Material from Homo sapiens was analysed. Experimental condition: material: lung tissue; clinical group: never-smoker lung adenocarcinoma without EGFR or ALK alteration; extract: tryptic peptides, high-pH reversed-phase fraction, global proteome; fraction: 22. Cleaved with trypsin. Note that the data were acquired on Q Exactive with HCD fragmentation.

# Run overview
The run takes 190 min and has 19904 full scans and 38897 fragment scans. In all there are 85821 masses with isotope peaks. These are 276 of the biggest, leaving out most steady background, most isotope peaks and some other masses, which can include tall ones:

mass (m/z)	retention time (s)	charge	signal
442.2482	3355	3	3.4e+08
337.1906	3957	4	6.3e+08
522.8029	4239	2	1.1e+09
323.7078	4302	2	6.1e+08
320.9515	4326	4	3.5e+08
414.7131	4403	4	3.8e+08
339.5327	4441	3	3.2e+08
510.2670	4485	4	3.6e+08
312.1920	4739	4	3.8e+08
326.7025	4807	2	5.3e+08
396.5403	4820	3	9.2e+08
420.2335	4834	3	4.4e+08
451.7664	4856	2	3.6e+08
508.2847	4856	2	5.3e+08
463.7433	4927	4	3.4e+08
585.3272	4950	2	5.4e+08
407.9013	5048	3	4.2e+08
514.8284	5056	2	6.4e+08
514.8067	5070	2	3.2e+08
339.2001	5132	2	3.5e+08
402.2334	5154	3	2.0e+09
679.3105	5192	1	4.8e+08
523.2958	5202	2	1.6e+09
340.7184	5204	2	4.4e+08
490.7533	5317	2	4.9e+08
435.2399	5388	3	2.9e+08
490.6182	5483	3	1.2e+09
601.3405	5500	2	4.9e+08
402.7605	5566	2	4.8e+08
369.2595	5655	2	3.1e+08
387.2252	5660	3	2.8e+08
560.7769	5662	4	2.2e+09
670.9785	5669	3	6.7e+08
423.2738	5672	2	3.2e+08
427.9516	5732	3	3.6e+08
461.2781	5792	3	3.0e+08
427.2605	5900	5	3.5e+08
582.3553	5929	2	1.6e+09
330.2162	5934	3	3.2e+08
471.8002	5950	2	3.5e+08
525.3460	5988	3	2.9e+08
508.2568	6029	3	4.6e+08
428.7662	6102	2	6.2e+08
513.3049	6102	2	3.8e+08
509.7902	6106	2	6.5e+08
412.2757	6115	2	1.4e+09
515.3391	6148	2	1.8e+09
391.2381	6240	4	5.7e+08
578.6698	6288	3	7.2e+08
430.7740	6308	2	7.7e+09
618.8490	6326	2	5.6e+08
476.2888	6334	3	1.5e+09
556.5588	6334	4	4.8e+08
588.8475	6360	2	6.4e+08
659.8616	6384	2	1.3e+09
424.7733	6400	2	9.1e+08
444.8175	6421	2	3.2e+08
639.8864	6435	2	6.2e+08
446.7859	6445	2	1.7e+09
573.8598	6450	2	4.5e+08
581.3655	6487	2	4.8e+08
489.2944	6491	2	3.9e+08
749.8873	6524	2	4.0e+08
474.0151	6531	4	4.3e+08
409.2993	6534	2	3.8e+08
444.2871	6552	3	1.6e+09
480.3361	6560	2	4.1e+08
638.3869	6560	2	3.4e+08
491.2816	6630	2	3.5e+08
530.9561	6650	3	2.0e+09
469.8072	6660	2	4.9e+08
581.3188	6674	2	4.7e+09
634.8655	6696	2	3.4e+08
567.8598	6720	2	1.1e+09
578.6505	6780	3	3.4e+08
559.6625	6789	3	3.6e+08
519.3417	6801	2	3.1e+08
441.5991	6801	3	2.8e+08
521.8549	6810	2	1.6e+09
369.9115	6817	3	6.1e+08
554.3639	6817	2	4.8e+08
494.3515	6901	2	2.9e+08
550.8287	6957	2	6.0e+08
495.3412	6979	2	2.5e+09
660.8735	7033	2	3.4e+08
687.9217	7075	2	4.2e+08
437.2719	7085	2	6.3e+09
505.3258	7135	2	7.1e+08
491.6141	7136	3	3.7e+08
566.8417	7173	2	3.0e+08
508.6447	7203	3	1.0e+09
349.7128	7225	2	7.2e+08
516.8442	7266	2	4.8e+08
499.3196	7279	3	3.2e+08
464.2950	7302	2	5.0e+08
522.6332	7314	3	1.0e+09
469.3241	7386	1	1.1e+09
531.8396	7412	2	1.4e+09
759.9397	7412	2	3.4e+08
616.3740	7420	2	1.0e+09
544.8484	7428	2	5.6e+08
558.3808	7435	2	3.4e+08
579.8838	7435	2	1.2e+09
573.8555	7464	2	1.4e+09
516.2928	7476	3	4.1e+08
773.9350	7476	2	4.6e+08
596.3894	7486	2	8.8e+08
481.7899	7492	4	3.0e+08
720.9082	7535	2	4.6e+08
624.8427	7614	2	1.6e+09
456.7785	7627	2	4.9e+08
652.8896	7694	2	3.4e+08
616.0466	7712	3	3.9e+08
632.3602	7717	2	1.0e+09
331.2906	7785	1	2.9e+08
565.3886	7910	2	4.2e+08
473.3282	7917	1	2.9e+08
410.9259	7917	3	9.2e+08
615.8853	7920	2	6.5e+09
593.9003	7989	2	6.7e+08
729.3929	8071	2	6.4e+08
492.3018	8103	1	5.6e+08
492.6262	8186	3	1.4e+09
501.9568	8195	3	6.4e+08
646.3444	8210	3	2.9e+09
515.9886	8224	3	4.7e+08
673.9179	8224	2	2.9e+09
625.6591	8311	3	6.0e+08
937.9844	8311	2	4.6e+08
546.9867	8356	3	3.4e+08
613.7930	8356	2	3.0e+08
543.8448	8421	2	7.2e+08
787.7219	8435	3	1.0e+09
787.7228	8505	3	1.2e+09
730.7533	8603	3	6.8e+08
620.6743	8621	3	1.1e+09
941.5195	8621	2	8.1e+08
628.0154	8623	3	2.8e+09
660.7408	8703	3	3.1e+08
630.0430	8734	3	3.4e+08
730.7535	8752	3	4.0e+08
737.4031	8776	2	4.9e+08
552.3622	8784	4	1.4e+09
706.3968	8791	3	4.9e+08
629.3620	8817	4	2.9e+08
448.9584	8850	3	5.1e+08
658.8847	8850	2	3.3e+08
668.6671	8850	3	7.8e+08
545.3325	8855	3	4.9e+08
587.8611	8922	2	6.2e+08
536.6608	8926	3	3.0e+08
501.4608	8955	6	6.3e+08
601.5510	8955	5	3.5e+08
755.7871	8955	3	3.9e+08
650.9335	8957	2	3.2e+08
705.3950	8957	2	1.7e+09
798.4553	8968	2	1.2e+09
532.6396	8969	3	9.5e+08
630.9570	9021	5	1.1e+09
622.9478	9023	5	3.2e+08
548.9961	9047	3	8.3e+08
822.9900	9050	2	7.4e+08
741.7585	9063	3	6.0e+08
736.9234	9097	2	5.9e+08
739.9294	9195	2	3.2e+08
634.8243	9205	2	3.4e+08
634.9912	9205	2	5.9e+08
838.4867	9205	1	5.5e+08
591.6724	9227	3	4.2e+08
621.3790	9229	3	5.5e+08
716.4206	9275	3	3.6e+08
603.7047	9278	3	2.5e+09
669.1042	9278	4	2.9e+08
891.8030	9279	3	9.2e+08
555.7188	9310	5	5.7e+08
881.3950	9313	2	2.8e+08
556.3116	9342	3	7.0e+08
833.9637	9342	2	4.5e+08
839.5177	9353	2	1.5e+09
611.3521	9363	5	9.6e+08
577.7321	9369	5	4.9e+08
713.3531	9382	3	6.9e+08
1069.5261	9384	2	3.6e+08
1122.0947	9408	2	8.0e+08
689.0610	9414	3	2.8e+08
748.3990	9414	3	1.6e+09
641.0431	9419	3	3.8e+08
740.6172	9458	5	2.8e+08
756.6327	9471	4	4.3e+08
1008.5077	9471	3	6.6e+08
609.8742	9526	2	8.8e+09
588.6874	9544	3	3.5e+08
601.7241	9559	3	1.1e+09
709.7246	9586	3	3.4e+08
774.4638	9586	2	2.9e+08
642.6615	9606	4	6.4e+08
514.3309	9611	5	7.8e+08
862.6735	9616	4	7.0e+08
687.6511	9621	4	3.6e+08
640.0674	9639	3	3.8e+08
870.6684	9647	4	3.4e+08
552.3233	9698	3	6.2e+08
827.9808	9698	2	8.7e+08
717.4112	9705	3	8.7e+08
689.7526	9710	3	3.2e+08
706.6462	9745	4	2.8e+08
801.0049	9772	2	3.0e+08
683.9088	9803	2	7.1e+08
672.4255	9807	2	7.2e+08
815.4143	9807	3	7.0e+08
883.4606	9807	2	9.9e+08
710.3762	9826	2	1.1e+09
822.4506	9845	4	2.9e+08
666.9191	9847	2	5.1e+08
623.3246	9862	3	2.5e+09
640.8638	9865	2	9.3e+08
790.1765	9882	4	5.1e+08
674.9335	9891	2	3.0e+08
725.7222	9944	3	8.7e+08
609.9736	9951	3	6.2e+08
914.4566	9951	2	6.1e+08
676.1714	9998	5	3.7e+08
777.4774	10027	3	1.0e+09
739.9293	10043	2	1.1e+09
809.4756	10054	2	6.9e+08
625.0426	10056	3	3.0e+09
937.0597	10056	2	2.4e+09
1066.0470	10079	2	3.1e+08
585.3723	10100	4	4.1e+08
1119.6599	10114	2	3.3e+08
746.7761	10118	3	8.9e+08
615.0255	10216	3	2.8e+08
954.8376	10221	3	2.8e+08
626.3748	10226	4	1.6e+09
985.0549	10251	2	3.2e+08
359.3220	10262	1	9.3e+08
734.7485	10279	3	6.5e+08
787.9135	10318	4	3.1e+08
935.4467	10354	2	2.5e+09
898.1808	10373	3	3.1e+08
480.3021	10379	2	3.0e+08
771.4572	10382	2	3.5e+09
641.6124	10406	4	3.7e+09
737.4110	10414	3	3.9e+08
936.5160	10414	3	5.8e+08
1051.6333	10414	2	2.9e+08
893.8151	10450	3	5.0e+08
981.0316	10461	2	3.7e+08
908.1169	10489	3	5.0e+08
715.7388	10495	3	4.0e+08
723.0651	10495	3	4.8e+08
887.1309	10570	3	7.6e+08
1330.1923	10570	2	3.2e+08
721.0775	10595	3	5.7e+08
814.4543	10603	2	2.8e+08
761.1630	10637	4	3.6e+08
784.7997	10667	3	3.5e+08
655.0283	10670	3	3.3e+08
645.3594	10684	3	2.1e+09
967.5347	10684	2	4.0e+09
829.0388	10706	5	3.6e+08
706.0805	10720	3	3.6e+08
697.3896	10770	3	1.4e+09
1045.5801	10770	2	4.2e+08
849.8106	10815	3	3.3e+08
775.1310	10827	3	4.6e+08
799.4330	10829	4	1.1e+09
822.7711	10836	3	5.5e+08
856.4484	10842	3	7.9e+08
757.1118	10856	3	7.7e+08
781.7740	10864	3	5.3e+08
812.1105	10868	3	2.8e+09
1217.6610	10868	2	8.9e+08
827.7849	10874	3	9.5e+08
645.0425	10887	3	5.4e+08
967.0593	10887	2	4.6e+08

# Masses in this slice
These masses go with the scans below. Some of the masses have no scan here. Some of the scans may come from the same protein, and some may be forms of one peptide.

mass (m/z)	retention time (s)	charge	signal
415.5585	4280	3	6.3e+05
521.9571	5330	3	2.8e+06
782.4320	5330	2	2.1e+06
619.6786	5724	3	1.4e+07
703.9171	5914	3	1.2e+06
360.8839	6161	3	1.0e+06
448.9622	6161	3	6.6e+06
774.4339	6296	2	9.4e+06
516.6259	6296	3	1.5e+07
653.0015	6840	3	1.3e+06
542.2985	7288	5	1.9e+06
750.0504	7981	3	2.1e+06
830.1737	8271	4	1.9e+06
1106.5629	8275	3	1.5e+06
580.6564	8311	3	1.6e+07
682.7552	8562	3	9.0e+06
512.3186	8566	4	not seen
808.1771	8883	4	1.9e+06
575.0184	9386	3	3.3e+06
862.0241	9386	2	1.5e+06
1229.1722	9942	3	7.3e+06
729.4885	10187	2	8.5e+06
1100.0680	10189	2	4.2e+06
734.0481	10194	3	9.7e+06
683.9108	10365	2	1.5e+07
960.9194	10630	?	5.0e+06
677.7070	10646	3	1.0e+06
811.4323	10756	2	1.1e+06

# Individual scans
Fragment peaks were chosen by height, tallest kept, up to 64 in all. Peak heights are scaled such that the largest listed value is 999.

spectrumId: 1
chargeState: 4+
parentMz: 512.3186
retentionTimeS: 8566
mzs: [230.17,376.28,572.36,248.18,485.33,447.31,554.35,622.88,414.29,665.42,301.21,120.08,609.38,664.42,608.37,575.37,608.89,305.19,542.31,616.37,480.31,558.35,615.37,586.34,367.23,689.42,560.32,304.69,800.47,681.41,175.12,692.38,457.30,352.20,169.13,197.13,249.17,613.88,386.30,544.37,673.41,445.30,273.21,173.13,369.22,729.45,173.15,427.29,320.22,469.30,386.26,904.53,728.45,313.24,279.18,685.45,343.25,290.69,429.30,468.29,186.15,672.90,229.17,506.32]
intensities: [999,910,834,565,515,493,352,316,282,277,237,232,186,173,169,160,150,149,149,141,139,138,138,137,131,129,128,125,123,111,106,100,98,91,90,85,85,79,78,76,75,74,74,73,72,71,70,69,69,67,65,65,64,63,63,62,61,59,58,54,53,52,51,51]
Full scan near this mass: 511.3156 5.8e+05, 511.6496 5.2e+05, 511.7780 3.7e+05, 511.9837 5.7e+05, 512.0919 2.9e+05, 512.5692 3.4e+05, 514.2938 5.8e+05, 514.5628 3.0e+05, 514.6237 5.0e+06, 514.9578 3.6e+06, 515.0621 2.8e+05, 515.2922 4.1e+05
Rank 1: (tmt)-ALASIDSK(tmt)LNQAK(tmt) (99%)
Source protein: Vinculin (VCL, P18206)
Fragment assignments:
230.17,cleaved tag
273.21,a1
301.21,b1
376.28,y1
386.30,a2
414.29,b2
427.29,internal SK(tmt)-18
429.30,y2-18
445.30,internal SK(tmt)
447.31,y2
485.33,b3
542.31,internal DSK(tmt)-18
544.37,a4
554.35,b4-18
558.35,y3-17
560.32,internal DSK(tmt)
572.36,b4
575.37,y3
613.88,b8-18^2
622.88,b8^2
672.90,y8-17^2
673.41,internal IDSK(tmt)
681.41,y8^2
685.45,b5
689.42,y4
800.47,b6
Likely co-fragmented peptide: (tmt)-HLQFIPVVPPR (3+), giving y1 175.12, y3 369.22, y4 468.29, b2 480.31, b3 608.37, y6 664.42

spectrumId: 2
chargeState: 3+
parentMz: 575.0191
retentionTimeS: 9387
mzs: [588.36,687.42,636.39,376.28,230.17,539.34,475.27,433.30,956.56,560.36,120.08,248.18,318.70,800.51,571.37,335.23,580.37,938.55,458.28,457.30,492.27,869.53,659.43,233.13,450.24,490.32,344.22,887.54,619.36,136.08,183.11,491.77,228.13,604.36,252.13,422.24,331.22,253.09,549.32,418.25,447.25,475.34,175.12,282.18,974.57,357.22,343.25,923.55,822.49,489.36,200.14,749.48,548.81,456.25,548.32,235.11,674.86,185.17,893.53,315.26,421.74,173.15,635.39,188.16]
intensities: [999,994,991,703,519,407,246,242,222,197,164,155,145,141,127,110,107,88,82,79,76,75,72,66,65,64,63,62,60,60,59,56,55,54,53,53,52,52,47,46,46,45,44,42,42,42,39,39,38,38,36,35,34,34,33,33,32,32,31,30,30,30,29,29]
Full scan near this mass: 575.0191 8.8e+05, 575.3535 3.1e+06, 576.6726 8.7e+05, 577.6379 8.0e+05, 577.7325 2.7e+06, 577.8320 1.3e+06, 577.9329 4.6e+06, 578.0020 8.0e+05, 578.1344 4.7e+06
Rank 1: (tmt)-TSGIVLSSLPYK(tmt) (99%)
Source protein: Dedicator of cytokinesis protein 8 (DOCK8, Q8NF50)
Fragment assignments:
136.08,imm. Y
230.17,cleaved tag
318.70,y3^2
331.22,b1
376.28,y1
418.25,b2
475.27,b3
539.34,y2
560.36,a4
588.36,b4
619.36,y3-17
636.39,y3
659.43,a5
687.42,b5
749.48,y4
800.51,b6
869.53,b7-18
887.54,b7
923.55,y6
956.56,b8-18
974.57,b8

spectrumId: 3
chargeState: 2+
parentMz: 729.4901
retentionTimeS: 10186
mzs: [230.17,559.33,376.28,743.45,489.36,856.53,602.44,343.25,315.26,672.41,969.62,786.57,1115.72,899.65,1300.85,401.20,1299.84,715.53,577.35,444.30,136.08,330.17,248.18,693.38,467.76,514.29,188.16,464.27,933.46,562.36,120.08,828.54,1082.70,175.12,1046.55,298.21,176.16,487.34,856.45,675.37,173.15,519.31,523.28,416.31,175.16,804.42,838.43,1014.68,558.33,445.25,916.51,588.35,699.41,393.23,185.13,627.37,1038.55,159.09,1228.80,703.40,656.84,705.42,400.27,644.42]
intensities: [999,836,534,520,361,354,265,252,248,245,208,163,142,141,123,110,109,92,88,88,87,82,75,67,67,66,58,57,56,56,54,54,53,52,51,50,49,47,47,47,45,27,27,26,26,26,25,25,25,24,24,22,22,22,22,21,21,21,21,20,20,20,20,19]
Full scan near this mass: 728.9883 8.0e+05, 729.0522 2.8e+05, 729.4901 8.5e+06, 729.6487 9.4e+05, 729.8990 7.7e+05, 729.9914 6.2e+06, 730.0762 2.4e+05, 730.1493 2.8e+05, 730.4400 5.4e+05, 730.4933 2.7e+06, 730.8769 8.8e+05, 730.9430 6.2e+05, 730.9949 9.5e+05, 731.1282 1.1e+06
Rank 1: (tmt)-ITDIAIIIK(tmt) (99%)
Source protein: DENN domain-containing protein 4C (DENND4C, Q5VZ89)
Fragment assignments:
185.13,internal IA
230.17,cleaved tag
298.21,internal IAI
315.26,a1
330.17,internal TDI
343.25,b1
376.28,y1
401.20,internal TDIA
416.31,a2
444.30,b2
489.36,y2
559.33,b3
602.44,y3
644.42,a4
672.41,b4
715.53,y4
743.45,b5
786.57,y5
828.54,a6
856.53,b6
899.65,y6
969.62,b7
1014.68,y7
1082.70,b8
1115.72,y8

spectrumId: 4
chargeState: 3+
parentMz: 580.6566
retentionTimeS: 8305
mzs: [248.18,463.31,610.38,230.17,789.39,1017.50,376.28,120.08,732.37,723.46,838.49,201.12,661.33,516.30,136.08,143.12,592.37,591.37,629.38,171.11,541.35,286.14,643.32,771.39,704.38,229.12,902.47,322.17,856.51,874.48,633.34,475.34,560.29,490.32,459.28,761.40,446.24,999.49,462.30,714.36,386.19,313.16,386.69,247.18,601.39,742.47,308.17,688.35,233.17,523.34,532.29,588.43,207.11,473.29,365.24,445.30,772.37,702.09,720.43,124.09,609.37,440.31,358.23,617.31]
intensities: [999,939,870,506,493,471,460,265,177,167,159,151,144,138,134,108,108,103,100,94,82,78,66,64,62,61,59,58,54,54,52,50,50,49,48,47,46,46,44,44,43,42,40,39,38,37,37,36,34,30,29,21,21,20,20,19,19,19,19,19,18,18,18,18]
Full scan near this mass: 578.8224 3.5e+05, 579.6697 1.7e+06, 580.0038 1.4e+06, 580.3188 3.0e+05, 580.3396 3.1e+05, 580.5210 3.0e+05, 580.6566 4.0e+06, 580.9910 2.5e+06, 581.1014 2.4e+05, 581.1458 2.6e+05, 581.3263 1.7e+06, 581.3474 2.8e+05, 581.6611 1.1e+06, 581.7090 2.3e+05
Rank 1: (tmt)-ESNTAGIDIFSK(tmt) (99%)
Source protein: Chloride intracellular channel protein 5 (CLIC5, Q9NZA1)
Fragment assignments:
120.08,imm. F
143.12,internal GI-28
171.11,internal GI
201.12,internal ID-28
229.12,internal ID
230.17,cleaved tag
286.14,internal GID
376.28,y1
445.30,y2-18
446.24,b2
463.31,y2
532.29,a3
560.29,b3
592.37,y3-18
610.38,y3
633.34,a4
643.32,b4-18
661.33,b4
704.38,a5
714.36,b5-18
723.46,y4
732.37,b5
761.40,a6
771.39,b6-18
772.37,b6-17
789.39,b6
838.49,y5
874.48,a7
902.47,b7
999.49,b8-18
1017.50,b8

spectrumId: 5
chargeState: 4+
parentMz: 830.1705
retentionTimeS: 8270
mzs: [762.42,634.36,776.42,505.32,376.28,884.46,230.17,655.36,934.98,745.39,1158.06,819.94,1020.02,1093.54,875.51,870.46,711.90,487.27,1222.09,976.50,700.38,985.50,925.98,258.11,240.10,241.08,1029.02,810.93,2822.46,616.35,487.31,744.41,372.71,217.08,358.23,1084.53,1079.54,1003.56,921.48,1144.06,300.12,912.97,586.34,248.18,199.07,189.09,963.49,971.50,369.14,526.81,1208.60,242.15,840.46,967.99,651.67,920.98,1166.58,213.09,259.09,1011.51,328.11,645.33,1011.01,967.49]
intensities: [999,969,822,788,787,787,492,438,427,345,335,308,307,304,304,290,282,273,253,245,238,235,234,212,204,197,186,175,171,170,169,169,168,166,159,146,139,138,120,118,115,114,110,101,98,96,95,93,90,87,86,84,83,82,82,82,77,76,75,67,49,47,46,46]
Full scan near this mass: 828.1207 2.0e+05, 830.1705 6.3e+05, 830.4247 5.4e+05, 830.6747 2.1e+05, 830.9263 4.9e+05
Rank 1: (tmt)-QEVNPVRQEIESETTSEEQIQEEK(tmt) (99%)
Source protein: Versican core protein (VCAN, P13611)
Fragment assignments:
189.09,internal TS
199.07,internal ES-18
217.08,internal ES
230.17,cleaved tag
240.10,internal QE-18
241.08,internal EE-18
242.15,internal QI
258.11,internal QE
259.09,internal EE
358.23,b1
372.71,y4-18^2
376.28,y1
487.27,b2
487.31,y2-18
505.32,y2
526.81,b7^2
586.34,b3
616.35,y3-18
634.36,y3
655.36,b9^2
700.38,b4
711.90,b10^2
744.41,y4-18
745.39,y4-17
762.42,y4
776.42,b11^2
810.93,b12-18^2
819.94,b12^2
884.46,b13^2
925.98,b14-18^2
934.98,b14^2
976.50,b15-18^2
985.50,b15^2
1003.56,y6
1020.02,b16-18^2
1029.02,b16^2
1084.53,b17-18^2
1093.54,b17^2
1158.06,b18^2
1222.09,b19^2

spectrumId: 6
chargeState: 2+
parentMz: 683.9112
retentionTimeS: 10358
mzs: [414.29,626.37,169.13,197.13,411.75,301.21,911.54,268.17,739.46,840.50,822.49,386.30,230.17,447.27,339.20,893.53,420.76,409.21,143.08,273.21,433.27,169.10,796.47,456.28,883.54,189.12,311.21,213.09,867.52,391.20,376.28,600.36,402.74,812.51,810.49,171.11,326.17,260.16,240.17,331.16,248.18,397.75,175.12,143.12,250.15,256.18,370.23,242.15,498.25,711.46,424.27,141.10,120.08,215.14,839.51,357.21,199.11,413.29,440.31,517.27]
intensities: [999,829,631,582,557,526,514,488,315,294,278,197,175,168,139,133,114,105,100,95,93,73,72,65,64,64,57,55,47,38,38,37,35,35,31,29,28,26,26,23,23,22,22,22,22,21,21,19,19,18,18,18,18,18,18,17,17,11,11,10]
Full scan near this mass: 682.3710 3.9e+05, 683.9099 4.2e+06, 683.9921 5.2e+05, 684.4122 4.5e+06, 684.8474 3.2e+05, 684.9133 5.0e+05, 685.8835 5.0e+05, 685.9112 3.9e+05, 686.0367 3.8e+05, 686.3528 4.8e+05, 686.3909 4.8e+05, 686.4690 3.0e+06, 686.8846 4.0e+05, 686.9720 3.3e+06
Rank 1: (tmt)-AIPDLTAPVAAV (99%)
Source protein: Vinculin (VCL, P18206)
Fragment assignments:
141.10,internal AP-28
143.08,internal AA
169.10,internal AP
169.13,internal PV-28
171.11,y2-18
189.12,y2
197.13,internal PV
213.09,internal PD
215.14,internal LT
230.17,cleaved tag
242.15,y3-18
260.16,y3
268.17,internal APV
273.21,a1
301.21,b1
326.17,internal IPD
339.20,internal APVA
386.30,a2
414.29,b2
456.28,y5
498.25,internal PDLTA
626.37,b4
711.46,a5
739.46,b5
812.51,a6
822.49,b6-18
840.50,b6
883.54,a7
893.53,b7-18
911.54,b7

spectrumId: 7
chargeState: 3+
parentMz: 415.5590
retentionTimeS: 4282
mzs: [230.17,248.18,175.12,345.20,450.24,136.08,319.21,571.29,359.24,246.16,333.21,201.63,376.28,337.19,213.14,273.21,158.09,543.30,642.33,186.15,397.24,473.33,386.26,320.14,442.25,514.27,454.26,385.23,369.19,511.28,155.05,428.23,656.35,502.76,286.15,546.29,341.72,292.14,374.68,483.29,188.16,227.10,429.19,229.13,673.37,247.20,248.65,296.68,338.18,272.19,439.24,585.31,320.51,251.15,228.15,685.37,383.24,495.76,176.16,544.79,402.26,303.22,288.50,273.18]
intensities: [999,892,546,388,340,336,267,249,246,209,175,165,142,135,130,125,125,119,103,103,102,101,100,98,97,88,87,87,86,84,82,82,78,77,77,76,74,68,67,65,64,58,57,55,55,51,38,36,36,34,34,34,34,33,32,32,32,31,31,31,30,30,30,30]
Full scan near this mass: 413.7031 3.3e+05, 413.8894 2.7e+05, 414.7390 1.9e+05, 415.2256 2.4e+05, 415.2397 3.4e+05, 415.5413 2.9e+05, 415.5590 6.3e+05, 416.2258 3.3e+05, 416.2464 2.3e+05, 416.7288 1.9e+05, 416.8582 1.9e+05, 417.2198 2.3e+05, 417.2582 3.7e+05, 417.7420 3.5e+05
Rank 1: (tmt)-DPEAAEARR with an M+1 precursor (98%)
Source protein: Versican core protein (VCAN, P13611)
Fragment assignments:
158.09,y1-17
175.12,y1
201.63,y3^2
230.17,cleaved tag
337.19,y6^2
345.20,b1
385.23,y3-17
402.26,y3
442.25,b2
450.24,y8^2
514.27,y4-17
571.29,b3
585.31,y5-17
642.33,b4
656.35,y6-17
673.37,y6

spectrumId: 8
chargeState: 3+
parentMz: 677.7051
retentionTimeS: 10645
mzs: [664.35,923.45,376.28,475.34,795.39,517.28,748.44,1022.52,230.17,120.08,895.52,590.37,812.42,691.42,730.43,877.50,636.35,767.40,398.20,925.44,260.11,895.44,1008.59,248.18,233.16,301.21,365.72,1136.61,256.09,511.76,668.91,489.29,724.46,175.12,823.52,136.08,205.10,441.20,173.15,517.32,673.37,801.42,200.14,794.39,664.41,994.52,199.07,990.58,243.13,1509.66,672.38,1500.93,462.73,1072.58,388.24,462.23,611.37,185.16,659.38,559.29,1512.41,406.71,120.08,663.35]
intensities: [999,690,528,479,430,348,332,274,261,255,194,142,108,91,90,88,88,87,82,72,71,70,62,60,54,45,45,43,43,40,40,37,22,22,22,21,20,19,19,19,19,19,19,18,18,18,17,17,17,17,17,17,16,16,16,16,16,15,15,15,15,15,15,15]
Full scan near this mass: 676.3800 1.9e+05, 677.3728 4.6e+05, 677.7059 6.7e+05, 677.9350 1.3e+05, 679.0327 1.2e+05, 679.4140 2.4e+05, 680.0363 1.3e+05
Rank 1: (tmt)-ASEFMQVIFGTDVK(tmt) with an M+1 precursor (99%)
Source protein: Melanoma-associated antigen 9 (MAGEA9, P43362)
Fragment assignments:
120.08,imm. F
205.10,internal FG
230.17,cleaved tag
260.11,internal MQ
301.21,b1
365.72,y5-18^2
376.28,y1
388.24,b2
475.34,y2
489.29,a3
517.28,b3
590.37,y3
636.35,a4
664.35,b4
691.42,y4
730.43,y5-18
748.44,y5
767.40,a5
795.39,b5
877.50,y6-18
923.45,b6
990.58,y7-18
994.52,a7
1008.59,y7
1022.52,b7

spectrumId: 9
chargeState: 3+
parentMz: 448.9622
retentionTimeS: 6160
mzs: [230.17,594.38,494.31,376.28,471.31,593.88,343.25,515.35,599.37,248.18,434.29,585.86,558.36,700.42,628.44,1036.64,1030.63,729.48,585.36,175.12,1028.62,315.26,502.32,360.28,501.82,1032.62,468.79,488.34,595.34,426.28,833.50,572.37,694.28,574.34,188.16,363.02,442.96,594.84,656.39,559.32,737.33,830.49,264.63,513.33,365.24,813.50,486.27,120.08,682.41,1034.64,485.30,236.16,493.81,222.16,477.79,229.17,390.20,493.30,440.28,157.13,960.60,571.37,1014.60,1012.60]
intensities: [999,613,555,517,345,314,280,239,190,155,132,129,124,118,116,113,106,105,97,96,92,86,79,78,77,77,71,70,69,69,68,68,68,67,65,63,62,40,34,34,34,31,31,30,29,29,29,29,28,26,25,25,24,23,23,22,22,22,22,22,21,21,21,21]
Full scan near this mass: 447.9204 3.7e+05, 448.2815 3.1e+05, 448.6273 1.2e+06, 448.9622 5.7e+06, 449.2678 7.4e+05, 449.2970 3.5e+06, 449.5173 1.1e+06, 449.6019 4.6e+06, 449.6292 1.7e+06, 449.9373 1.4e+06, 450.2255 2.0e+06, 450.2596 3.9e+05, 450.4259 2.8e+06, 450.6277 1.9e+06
Rank 1: (tmt)-LQQTLRK(tmt) (98%)
Source protein: Liprin-alpha-1 (PPFIA1, Q13136)
Fragment assignments:
230.17,cleaved tag
315.26,a1
343.25,b1
376.28,y1
442.96,p-18^3
471.31,b2
485.30,b6^2
493.30,y6-17^2
501.82,y6^2
502.32,y6^2+i
515.35,y2-17
571.37,a3
599.37,b3
628.44,y3-17
682.41,b4-18
700.42,b4
729.48,y4-17
813.50,b5

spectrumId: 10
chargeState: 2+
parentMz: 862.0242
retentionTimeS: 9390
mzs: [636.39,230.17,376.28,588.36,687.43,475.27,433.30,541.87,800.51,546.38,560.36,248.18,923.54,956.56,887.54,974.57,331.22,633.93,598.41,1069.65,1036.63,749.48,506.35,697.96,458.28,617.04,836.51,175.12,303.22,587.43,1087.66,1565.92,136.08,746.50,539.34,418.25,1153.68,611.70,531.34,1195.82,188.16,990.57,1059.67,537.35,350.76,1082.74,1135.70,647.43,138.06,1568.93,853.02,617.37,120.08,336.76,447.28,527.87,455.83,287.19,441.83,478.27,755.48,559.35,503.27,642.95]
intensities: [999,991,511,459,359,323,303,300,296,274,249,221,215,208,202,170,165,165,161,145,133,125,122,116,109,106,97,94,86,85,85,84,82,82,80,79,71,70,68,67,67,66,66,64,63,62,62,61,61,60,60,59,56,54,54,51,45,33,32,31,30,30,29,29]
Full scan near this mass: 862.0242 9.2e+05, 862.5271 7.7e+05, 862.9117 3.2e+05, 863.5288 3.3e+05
The same neutral mass as scan 2, at another charge and at about the same time. Recurring here: that scan's b6, b7, b8, y1, y2, y3, y4 and y6.
Rank 1: (tmt)-TSGIVLSSLPYK(tmt) (99%)
Source protein: Dedicator of cytokinesis protein 8 (DOCK8, Q8NF50)
Fragment assignments:
136.08,imm. Y
230.17,cleaved tag
303.22,a1
331.22,b1
376.28,y1
418.25,b2
447.28,a3
475.27,b3
539.34,y2
559.35,y8-18^2
560.36,a4
588.36,b4
636.39,y3
687.43,b5
749.48,y4
800.51,b6
836.51,y5
853.02,p-18^2
887.54,b7
923.54,y6
956.56,b8-18
974.57,b8
1036.63,y7
1059.67,a9
1069.65,b9-18
1087.66,b9
1135.70,y8

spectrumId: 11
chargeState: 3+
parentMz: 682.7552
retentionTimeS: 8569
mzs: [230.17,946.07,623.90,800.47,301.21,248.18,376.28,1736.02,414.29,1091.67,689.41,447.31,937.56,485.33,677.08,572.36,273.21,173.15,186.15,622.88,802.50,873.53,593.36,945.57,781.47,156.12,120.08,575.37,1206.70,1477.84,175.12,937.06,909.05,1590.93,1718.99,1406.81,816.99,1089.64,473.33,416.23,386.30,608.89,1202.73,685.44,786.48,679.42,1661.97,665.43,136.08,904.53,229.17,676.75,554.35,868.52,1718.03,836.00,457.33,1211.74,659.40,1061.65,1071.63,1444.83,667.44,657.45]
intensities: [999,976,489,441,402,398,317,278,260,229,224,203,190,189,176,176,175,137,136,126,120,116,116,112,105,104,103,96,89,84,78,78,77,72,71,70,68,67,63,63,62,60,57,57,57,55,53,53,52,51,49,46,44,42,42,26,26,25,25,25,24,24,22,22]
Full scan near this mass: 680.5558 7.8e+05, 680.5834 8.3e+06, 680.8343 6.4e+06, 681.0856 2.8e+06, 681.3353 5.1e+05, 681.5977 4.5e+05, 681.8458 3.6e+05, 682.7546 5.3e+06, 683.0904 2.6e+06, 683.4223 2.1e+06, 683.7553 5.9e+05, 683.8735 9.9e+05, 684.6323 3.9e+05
Same neutral mass as scan 1, at another charge and at about the same time. The peaks in common include that scan's b4, b5, b6, b8^2, y1, y2, y3 and y4.
Rank 1: (tmt)-ALASIDSK(tmt)LNQAK(tmt) (99%)
Source protein: Vinculin (VCL, P18206)
Fragment assignments:
230.17,cleaved tag
273.21,a1
301.21,b1
376.28,y1
386.30,a2
414.29,b2
447.31,y2
457.33,a3
485.33,b3
554.35,b4-18
572.36,b4
575.37,y3
622.88,b8^2
623.90,y7^2
657.45,a5
667.44,b5-18
676.75,p-18^3
677.08,p-17^3
679.42,b9^2
685.44,b5
689.41,y4
781.47,y10^2
800.47,b6
802.50,y5
816.99,y11^2
836.00,b12^2
873.53,y12^2

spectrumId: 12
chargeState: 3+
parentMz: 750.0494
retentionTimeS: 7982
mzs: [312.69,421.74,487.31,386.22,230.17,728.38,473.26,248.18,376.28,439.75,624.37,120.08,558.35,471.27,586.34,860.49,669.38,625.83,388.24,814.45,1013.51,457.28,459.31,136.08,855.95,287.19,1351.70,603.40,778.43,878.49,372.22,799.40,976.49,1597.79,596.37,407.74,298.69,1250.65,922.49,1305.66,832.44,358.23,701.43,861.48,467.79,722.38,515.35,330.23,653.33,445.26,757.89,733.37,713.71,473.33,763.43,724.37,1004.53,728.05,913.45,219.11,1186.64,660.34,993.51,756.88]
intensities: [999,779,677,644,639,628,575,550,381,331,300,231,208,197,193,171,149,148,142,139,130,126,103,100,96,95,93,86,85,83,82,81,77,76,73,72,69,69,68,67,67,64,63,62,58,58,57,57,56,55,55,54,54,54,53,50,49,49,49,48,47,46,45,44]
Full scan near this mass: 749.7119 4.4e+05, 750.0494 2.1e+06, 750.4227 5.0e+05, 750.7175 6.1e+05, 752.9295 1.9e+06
Rank 1: (tmt)-GADIM(ox)YTGTVDC(cam)WRK(tmt) with an M+1 precursor (99%)
Source protein: ADP/ATP translocase 3 (SLC25A6, P12236) (or a close relative)
Fragment assignments:
136.08,imm. Y
230.17,cleaved tag
287.19,b1
330.23,a2
358.23,b2
376.28,y1
439.75,y4^2
445.26,a3
473.26,b3
515.35,y2-17
558.35,a4
586.34,b4
625.83,y8^2
669.38,b5-64
701.43,y3-17
728.38,p-64^3
733.37,b5
757.89,y10^2
832.44,b6-64
878.49,y4
976.49,y5-17
993.51,y5
1250.65,y8
1305.66,b11-64
1351.70,y9

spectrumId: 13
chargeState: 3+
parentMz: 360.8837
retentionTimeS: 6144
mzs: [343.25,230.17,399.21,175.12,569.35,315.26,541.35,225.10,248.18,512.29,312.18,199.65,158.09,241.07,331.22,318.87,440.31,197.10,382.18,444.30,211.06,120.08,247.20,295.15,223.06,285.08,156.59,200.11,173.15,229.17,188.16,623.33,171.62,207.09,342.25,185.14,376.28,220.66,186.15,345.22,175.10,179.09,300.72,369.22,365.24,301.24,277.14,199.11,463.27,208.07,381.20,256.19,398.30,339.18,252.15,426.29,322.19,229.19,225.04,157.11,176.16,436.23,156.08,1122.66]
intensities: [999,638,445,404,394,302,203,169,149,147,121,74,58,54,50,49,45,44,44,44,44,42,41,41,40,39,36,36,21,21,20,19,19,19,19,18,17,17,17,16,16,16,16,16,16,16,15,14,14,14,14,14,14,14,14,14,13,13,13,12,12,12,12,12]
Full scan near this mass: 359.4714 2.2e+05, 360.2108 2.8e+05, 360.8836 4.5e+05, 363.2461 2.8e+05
Rank 1: (tmt)-LPEISHR (99%)
Source protein: Dedicator of cytokinesis protein 8 (DOCK8, Q8NF50)
Fragment assignments:
156.59,y2^2
157.11,y1-18
158.09,y1-17
175.12,y1
197.10,internal SH-28
200.11,y3^2
207.09,internal SH-18
225.10,internal SH
230.17,cleaved tag
295.15,y2-17
312.18,y2
315.26,a1
343.25,b1
381.20,y3-18
382.18,y3-17
399.21,y3
440.31,b2
512.29,y4
541.35,a3
569.35,b3
623.33,y5-18

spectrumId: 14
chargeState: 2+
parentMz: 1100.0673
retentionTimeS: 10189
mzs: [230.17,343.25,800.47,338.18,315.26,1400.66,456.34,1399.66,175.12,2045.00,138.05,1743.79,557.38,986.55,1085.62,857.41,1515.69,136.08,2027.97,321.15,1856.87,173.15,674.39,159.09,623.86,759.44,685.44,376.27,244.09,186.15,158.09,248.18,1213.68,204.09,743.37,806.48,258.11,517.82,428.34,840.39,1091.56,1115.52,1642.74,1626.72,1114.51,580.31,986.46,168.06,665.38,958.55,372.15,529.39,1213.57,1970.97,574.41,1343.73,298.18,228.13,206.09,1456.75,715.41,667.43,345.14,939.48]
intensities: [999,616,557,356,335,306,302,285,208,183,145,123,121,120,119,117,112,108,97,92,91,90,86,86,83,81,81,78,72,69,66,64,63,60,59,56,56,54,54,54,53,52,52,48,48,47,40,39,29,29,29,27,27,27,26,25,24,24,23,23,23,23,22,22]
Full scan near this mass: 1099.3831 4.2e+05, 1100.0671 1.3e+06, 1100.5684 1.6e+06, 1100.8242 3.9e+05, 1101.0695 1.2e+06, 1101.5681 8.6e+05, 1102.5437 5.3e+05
Rank 1: (tmt)-LLTQDWVQENYLEYR (99%)
Source protein: Melanoma-associated antigen 9 (MAGEA9, P43362) (or a close relative)
Fragment assignments:
136.08,imm. Y
158.09,y1-17
159.09,imm. W
175.12,y1
228.13,internal VQ
230.17,cleaved tag
244.09,internal QD
258.11,internal QE
315.26,a1
321.15,y2-17
338.18,y2
343.25,b1
345.14,internal TQD
372.15,internal QEN
428.34,a2
456.34,b2
529.39,a3
557.38,b3
580.31,y4
667.43,b4-18
685.44,b4
743.37,y5
800.47,b5
840.39,y6-17
857.41,y6
958.55,a6
986.46,y7
986.55,b6
1085.62,b7
1091.56,p-17^2
1114.51,y8
1115.52,y8+i
1213.68,b8
1399.66,y10
1400.66,y10+i
1456.75,b10
1642.74,y12
1743.79,y13
1856.87,y14

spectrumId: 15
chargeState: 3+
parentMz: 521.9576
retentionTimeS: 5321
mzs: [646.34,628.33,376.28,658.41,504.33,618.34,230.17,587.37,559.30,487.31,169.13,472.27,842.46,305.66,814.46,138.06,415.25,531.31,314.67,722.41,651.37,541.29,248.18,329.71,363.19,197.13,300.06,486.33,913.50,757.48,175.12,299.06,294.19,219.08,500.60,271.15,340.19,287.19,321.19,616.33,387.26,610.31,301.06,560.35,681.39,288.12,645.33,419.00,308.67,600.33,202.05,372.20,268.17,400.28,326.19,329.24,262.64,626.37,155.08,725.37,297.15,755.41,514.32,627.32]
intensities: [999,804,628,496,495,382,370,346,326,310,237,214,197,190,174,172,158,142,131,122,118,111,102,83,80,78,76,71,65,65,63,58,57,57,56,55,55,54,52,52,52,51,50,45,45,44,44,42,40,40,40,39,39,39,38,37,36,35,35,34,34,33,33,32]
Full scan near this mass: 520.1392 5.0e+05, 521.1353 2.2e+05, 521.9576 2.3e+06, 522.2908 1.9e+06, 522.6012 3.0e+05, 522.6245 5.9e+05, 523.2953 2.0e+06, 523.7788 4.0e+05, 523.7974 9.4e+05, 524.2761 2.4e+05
Rank 1: (tmt)-GQGSSPVAM(ox)QK(tmt) (99%)
Source protein: Vinculin (VCL, P18206)
Fragment assignments:
169.13,internal PV-28
197.13,internal PV
219.08,internal AM(ox)
230.17,cleaved tag
268.17,internal PVA
287.19,b1
294.19,y3-64^2
326.19,y3^2
376.28,y1
387.26,a2
415.25,b2
472.27,b3
486.33,y2-18
487.31,y2-17
504.33,y2
531.31,a4
541.29,b4-18
559.30,b4
587.37,y3-64
618.34,a5
628.33,b5-18
646.34,b5
651.37,y3
658.41,y4-64
722.41,y4
725.37,b6-18
757.48,y5-64
814.46,a7
842.46,b7
913.50,b8

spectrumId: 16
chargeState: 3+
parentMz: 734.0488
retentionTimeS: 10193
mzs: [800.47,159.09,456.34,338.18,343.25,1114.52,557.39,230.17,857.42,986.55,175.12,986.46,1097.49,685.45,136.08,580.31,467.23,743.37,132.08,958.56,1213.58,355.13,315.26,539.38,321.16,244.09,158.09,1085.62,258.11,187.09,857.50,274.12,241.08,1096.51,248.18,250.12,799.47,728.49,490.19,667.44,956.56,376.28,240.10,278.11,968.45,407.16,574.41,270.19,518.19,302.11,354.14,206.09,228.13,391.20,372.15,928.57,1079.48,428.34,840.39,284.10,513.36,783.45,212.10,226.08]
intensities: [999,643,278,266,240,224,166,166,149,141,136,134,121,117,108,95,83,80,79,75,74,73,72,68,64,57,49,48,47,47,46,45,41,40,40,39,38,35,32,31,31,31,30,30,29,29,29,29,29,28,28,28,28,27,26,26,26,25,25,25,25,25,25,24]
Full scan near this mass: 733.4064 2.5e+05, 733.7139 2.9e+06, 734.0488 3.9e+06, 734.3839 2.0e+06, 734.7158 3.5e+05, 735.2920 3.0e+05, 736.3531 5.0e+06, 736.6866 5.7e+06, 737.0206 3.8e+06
Rank 1: (tmt)-LLTQDWVQENYLEYR with an M+1 precursor (99%)
Source protein: Melanoma-associated antigen 9 (MAGEA9, P43362) (or a close relative)
Fragment assignments:
136.08,imm. Y
158.09,y1-17
159.09,imm. W
175.12,y1
228.13,internal VQ
230.17,cleaved tag
240.10,internal QE-18
244.09,internal QD
250.12,internal NY-28
258.11,internal QE
274.12,internal DW-28
278.11,internal NY
302.11,internal DW
315.26,a1
321.16,y2-17
338.18,y2
343.25,b1
354.14,internal QEN-18
372.15,internal QEN
391.20,internal NYL
407.16,internal ENY
428.34,a2
456.34,b2
467.23,y3
539.38,b3-18
557.39,b3
580.31,y4
667.44,b4-18
685.45,b4
743.37,y5
783.45,b5-17
800.47,b5
840.39,y6-17
857.42,y6
958.56,a6
968.45,y7-18
986.46,y7
986.55,b6
1085.62,b7
1096.51,y8-18
1097.49,y8-17
1114.52,y8
1213.58,y9

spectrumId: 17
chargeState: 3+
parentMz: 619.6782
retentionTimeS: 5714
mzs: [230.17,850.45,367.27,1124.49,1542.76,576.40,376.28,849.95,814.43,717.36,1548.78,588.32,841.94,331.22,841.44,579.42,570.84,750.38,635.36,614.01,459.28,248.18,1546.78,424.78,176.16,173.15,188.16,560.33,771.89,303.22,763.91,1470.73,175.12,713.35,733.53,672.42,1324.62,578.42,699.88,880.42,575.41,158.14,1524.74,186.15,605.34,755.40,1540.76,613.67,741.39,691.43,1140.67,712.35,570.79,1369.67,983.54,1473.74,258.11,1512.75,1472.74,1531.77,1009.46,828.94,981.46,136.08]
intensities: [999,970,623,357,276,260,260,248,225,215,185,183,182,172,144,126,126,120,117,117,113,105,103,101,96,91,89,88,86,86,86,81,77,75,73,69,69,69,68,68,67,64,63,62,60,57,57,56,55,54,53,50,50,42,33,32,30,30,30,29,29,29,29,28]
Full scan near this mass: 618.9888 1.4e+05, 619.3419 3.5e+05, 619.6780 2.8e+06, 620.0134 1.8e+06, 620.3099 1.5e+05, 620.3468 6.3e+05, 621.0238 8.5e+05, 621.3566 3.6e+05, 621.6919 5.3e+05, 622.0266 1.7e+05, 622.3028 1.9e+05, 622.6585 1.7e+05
Rank 1: (tmt)-TQEEYEDK(tmt)K(tmt) (99%)
Source protein: Versican core protein (VCAN, P13611)
Fragment assignments:
136.08,imm. Y
230.17,cleaved tag
303.22,a1
331.22,b1
367.27,y2^2
376.28,y1
424.78,y3^2
459.28,b2
560.33,a3
570.84,y5^2
588.32,b3
613.67,p-18^3
614.01,p-17^3
635.36,y6^2
699.88,y7^2
717.36,b4
733.53,y2
741.39,b8^2
755.40,y8-17^2
763.91,y8^2
880.42,b5
1009.46,b6
1124.49,b7
1140.67,y5

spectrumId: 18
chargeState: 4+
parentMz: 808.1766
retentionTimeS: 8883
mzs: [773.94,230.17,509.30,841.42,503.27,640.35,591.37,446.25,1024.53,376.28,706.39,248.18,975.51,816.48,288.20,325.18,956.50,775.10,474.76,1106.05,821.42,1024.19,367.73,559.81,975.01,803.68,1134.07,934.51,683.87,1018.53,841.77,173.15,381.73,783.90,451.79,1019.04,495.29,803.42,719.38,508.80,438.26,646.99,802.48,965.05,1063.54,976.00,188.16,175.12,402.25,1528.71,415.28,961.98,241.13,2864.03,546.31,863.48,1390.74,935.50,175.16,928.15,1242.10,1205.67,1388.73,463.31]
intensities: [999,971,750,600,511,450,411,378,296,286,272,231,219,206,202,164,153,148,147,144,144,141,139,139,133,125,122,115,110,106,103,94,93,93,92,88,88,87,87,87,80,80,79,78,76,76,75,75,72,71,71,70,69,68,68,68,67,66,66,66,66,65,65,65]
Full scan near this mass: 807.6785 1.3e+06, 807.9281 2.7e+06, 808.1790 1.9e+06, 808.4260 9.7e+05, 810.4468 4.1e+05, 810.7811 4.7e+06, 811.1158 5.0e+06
Rank 1: (tmt)-TDK(tmt)VDFDSAEDTRLIELDDSQK(tmt) with an M+2 precursor (99%)
Source protein: DENN domain-containing protein 4C (DENND4C, Q5VZ89)
Fragment assignments:
230.17,cleaved tag
376.28,y1
402.25,b3^2
446.25,b2
451.79,b4^2
509.30,b5^2
591.37,y3
640.35,b7^2
646.99,b13^3
683.87,b8^2
706.39,y4
719.38,b9^2
773.94,y11^2
783.90,b10^2
803.42,p-17^4
803.68,p-17^4+i
821.42,y5
841.42,b11^2
928.15,y20^3
934.51,y6
975.01,y15^2
975.51,y15^2+i
1063.54,y7
1106.05,y17^2

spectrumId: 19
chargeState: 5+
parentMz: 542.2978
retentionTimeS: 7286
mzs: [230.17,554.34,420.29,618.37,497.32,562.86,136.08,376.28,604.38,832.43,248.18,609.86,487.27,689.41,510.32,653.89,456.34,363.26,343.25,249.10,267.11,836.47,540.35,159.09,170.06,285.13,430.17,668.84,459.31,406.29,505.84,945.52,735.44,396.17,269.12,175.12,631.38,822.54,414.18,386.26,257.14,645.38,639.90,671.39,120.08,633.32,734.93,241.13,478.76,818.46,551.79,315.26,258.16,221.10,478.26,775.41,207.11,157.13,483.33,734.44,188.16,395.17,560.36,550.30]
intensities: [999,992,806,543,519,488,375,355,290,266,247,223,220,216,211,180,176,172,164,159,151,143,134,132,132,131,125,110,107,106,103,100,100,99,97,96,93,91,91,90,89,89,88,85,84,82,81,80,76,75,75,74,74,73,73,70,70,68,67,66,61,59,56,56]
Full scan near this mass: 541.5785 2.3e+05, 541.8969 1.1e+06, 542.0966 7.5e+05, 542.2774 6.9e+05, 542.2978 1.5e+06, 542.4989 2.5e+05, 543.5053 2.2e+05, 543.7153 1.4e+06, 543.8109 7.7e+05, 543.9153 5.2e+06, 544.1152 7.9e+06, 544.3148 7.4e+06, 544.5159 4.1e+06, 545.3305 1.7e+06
Rank 1: (tmt)-ILLRNPGNQAAYEHFETM(ox)K(tmt) with an M+1 precursor (98%)
Source protein: Vinculin (VCL, P18206)
Fragment assignments:
120.08,imm. F
136.08,imm. Y
230.17,cleaved tag
249.10,internal EH-18
257.14,internal HF-28
267.11,internal EH
269.12,internal NPG
285.13,internal HF
315.26,a1
343.25,b1
363.26,b4^2
376.28,y1
396.17,internal EHF-18
414.18,internal EHF
420.29,b5^2
430.17,internal YEH
456.34,b2
459.31,y2-64
497.32,b7^2
554.34,b8^2
560.36,y3-64
609.86,b9-17^2
618.37,b9^2
645.38,b10-17^2
653.89,b10^2
689.41,b11^2
822.54,b5-17
836.47,y5-64

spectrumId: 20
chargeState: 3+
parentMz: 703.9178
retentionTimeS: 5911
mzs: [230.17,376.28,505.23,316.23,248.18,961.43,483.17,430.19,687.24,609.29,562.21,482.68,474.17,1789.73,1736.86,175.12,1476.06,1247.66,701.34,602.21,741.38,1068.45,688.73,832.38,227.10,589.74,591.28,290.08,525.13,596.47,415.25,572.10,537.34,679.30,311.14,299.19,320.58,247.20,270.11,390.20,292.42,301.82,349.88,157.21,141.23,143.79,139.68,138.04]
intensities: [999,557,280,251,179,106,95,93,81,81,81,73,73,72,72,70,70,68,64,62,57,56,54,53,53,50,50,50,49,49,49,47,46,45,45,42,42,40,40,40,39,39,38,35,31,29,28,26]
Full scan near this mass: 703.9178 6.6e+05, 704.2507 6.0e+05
Rank 1: not identified

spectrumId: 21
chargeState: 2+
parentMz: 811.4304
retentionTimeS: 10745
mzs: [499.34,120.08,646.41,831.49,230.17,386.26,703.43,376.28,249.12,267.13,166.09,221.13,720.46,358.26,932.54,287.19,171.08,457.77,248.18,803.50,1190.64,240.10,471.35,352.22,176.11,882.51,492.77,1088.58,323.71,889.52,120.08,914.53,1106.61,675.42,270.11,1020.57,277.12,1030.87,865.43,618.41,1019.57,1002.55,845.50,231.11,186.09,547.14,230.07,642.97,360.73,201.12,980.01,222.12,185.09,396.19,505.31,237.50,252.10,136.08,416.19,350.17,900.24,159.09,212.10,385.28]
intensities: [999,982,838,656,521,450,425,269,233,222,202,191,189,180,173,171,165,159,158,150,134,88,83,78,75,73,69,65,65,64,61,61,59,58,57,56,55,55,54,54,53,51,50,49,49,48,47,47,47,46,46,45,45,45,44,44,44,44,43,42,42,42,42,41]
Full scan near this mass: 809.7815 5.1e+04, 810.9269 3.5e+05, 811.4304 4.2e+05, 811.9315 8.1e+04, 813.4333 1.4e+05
Rank 1: no peptide assigned

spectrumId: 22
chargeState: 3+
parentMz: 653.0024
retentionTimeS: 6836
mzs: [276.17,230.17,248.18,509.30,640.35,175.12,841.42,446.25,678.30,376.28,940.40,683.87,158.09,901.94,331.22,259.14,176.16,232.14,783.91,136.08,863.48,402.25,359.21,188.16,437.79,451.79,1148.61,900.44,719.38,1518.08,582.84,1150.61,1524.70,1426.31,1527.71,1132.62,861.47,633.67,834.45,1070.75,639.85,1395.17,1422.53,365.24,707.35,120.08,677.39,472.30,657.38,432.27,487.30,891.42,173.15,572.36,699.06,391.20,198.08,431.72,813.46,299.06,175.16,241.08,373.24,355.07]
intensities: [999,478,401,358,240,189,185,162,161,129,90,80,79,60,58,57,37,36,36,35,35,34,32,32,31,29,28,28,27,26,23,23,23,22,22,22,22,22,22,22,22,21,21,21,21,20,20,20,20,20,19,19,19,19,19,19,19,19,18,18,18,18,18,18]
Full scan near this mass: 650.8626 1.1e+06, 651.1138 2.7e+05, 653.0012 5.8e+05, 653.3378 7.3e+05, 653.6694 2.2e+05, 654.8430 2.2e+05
Rank 1: (tmt)-TDK(tmt)VDFDSAEDTR (99%)
Source protein: DENN domain-containing protein 4C (DENND4C, Q5VZ89)
Fragment assignments:
120.08,imm. F
158.09,y1-17
175.12,y1
230.17,cleaved tag
259.14,y2-17
276.17,y2
331.22,b1
391.20,y3
402.25,b3^2
446.25,b2
451.79,b4^2
509.30,b5^2
572.36,internal DK(tmt)V
582.84,b6^2
640.35,b7^2
678.30,y6
683.87,b8^2
719.38,b9^2
783.91,b10^2
841.42,b11^2
940.40,y8

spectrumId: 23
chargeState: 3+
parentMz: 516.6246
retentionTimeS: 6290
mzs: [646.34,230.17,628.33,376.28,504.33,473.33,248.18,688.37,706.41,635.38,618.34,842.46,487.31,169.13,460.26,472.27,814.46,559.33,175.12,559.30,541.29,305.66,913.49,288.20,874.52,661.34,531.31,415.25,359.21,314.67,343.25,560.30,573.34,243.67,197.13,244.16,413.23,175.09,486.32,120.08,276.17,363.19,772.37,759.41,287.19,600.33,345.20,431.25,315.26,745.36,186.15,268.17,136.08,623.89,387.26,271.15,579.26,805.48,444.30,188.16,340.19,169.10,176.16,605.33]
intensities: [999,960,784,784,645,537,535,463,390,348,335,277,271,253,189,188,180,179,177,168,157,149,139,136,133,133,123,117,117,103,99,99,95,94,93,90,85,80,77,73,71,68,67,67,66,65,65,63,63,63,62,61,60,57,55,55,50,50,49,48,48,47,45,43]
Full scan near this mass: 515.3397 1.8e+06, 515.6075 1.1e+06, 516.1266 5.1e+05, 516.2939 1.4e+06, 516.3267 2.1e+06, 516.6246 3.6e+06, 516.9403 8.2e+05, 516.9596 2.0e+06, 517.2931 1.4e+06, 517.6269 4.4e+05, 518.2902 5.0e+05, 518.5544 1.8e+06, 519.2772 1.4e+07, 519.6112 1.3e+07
Against scan 15, the neutral mass is about 16.00 Da lighter. Shared peaks include scan 15's b2, b3, b4, b5, b7, b8, y1 and y2. Moved by the same mass: scan 15's y3 to 635.38, y4 to 706.41.
Rank 1: (tmt)-GQGSSPVAMQK(tmt) (99%)
Source protein: Vinculin (VCL, P18206)
Fragment assignments:
169.13,internal PV-28
197.13,internal PV
230.17,cleaved tag
244.16,y2-17^2
268.17,internal PVA
287.19,b1
345.20,y4-17^2
376.28,y1
387.26,a2
415.25,b2
472.27,b3
486.32,y2-18
487.31,y2-17
504.33,y2
531.31,a4
541.29,b4-18
559.30,b4
618.34,a5
628.33,b5-18
635.38,y3
646.34,b5
706.41,y4
805.48,y5
814.46,a7
842.46,b7
913.49,b8

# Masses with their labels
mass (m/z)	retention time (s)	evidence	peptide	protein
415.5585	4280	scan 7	(tmt)-DPEAAEARR with an M+1 precursor	VCAN
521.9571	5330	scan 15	(tmt)-GQGSSPVAM(ox)QK(tmt)	VCL
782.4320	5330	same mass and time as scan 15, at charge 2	(tmt)-GQGSSPVAM(ox)QK(tmt)	VCL
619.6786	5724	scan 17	(tmt)-TQEEYEDK(tmt)K(tmt)	VCAN
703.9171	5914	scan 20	unassigned	-
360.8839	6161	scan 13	(tmt)-LPEISHR	DOCK8
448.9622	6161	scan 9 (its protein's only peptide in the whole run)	(tmt)-LQQTLRK(tmt)	PPFIA1 (rests on one peptide)
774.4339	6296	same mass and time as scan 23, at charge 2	(tmt)-GQGSSPVAMQK(tmt)	VCL
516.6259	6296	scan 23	(tmt)-GQGSSPVAMQK(tmt)	VCL
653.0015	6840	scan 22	(tmt)-TDK(tmt)VDFDSAEDTR	DENND4C
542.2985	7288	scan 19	(tmt)-ILLRNPGNQAAYEHFETM(ox)K(tmt) with an M+1 precursor	VCL
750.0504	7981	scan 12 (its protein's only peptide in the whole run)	(tmt)-GADIM(ox)YTGTVDC(cam)WRK(tmt) with an M+1 precursor	SLC25A6 (or a close relative) (rests on one peptide)
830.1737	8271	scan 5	(tmt)-QEVNPVRQEIESETTSEEQIQEEK(tmt)	VCAN
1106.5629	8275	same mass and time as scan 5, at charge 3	(tmt)-QEVNPVRQEIESETTSEEQIQEEK(tmt)	VCAN
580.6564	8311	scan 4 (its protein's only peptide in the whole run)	(tmt)-ESNTAGIDIFSK(tmt)	CLIC5 (rests on one peptide)
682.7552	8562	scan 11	(tmt)-ALASIDSK(tmt)LNQAK(tmt)	VCL
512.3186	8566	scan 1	(tmt)-ALASIDSK(tmt)LNQAK(tmt)	VCL
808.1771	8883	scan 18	(tmt)-TDK(tmt)VDFDSAEDTRLIELDDSQK(tmt) with an M+2 precursor	DENND4C
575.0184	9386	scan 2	(tmt)-TSGIVLSSLPYK(tmt)	DOCK8
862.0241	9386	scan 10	(tmt)-TSGIVLSSLPYK(tmt)	DOCK8
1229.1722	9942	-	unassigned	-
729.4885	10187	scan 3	(tmt)-ITDIAIIIK(tmt)	DENND4C
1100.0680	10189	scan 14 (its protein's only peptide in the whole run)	(tmt)-LLTQDWVQENYLEYR	MAGEA9 (or a close relative) (rests on one peptide)
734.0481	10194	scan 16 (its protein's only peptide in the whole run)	(tmt)-LLTQDWVQENYLEYR with an M+1 precursor	MAGEA9 (or a close relative) (rests on one peptide)
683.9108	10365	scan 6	(tmt)-AIPDLTAPVAAV	VCL
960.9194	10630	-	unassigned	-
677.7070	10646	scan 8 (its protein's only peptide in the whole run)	(tmt)-ASEFMQVIFGTDVK(tmt) with an M+1 precursor	MAGEA9 (rests on one peptide)
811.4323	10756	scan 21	unassigned	-

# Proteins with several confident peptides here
- Scans 1, 6, 11, 15, 19 and 23: 4 peptides of Vinculin (VCL, P18206). These scans cover residues 36-47, 269-281, 342-352 and 681-699 of its 1134 residues.
- Scans 2, 10 and 13: 2 peptides of Dedicator of cytokinesis protein 8 (DOCK8, Q8NF50). These scans cover residues 1272-1283 and 1822-1828 of its 2099 residues.
- Scans 3, 18 and 22: 3 peptides of DENN domain-containing protein 4C (DENND4C, Q5VZ89). These scans cover residues 43-51 and 661-682 of its 1909 residues.
- Scans 5, 7 and 17: 3 peptides of Versican core protein (VCAN, P13611). These scans cover residues 1423-1431, 2101-2124 and 2747-2755 of its 3396 residues.
- Scans 8, 14 and 16: 2 peptides of Melanoma-associated antigen 9 (MAGEA9, P43362). These scans cover residues 153-166 and 244-258 of its 315 residues. 1 of the peptides could also come from a close relative.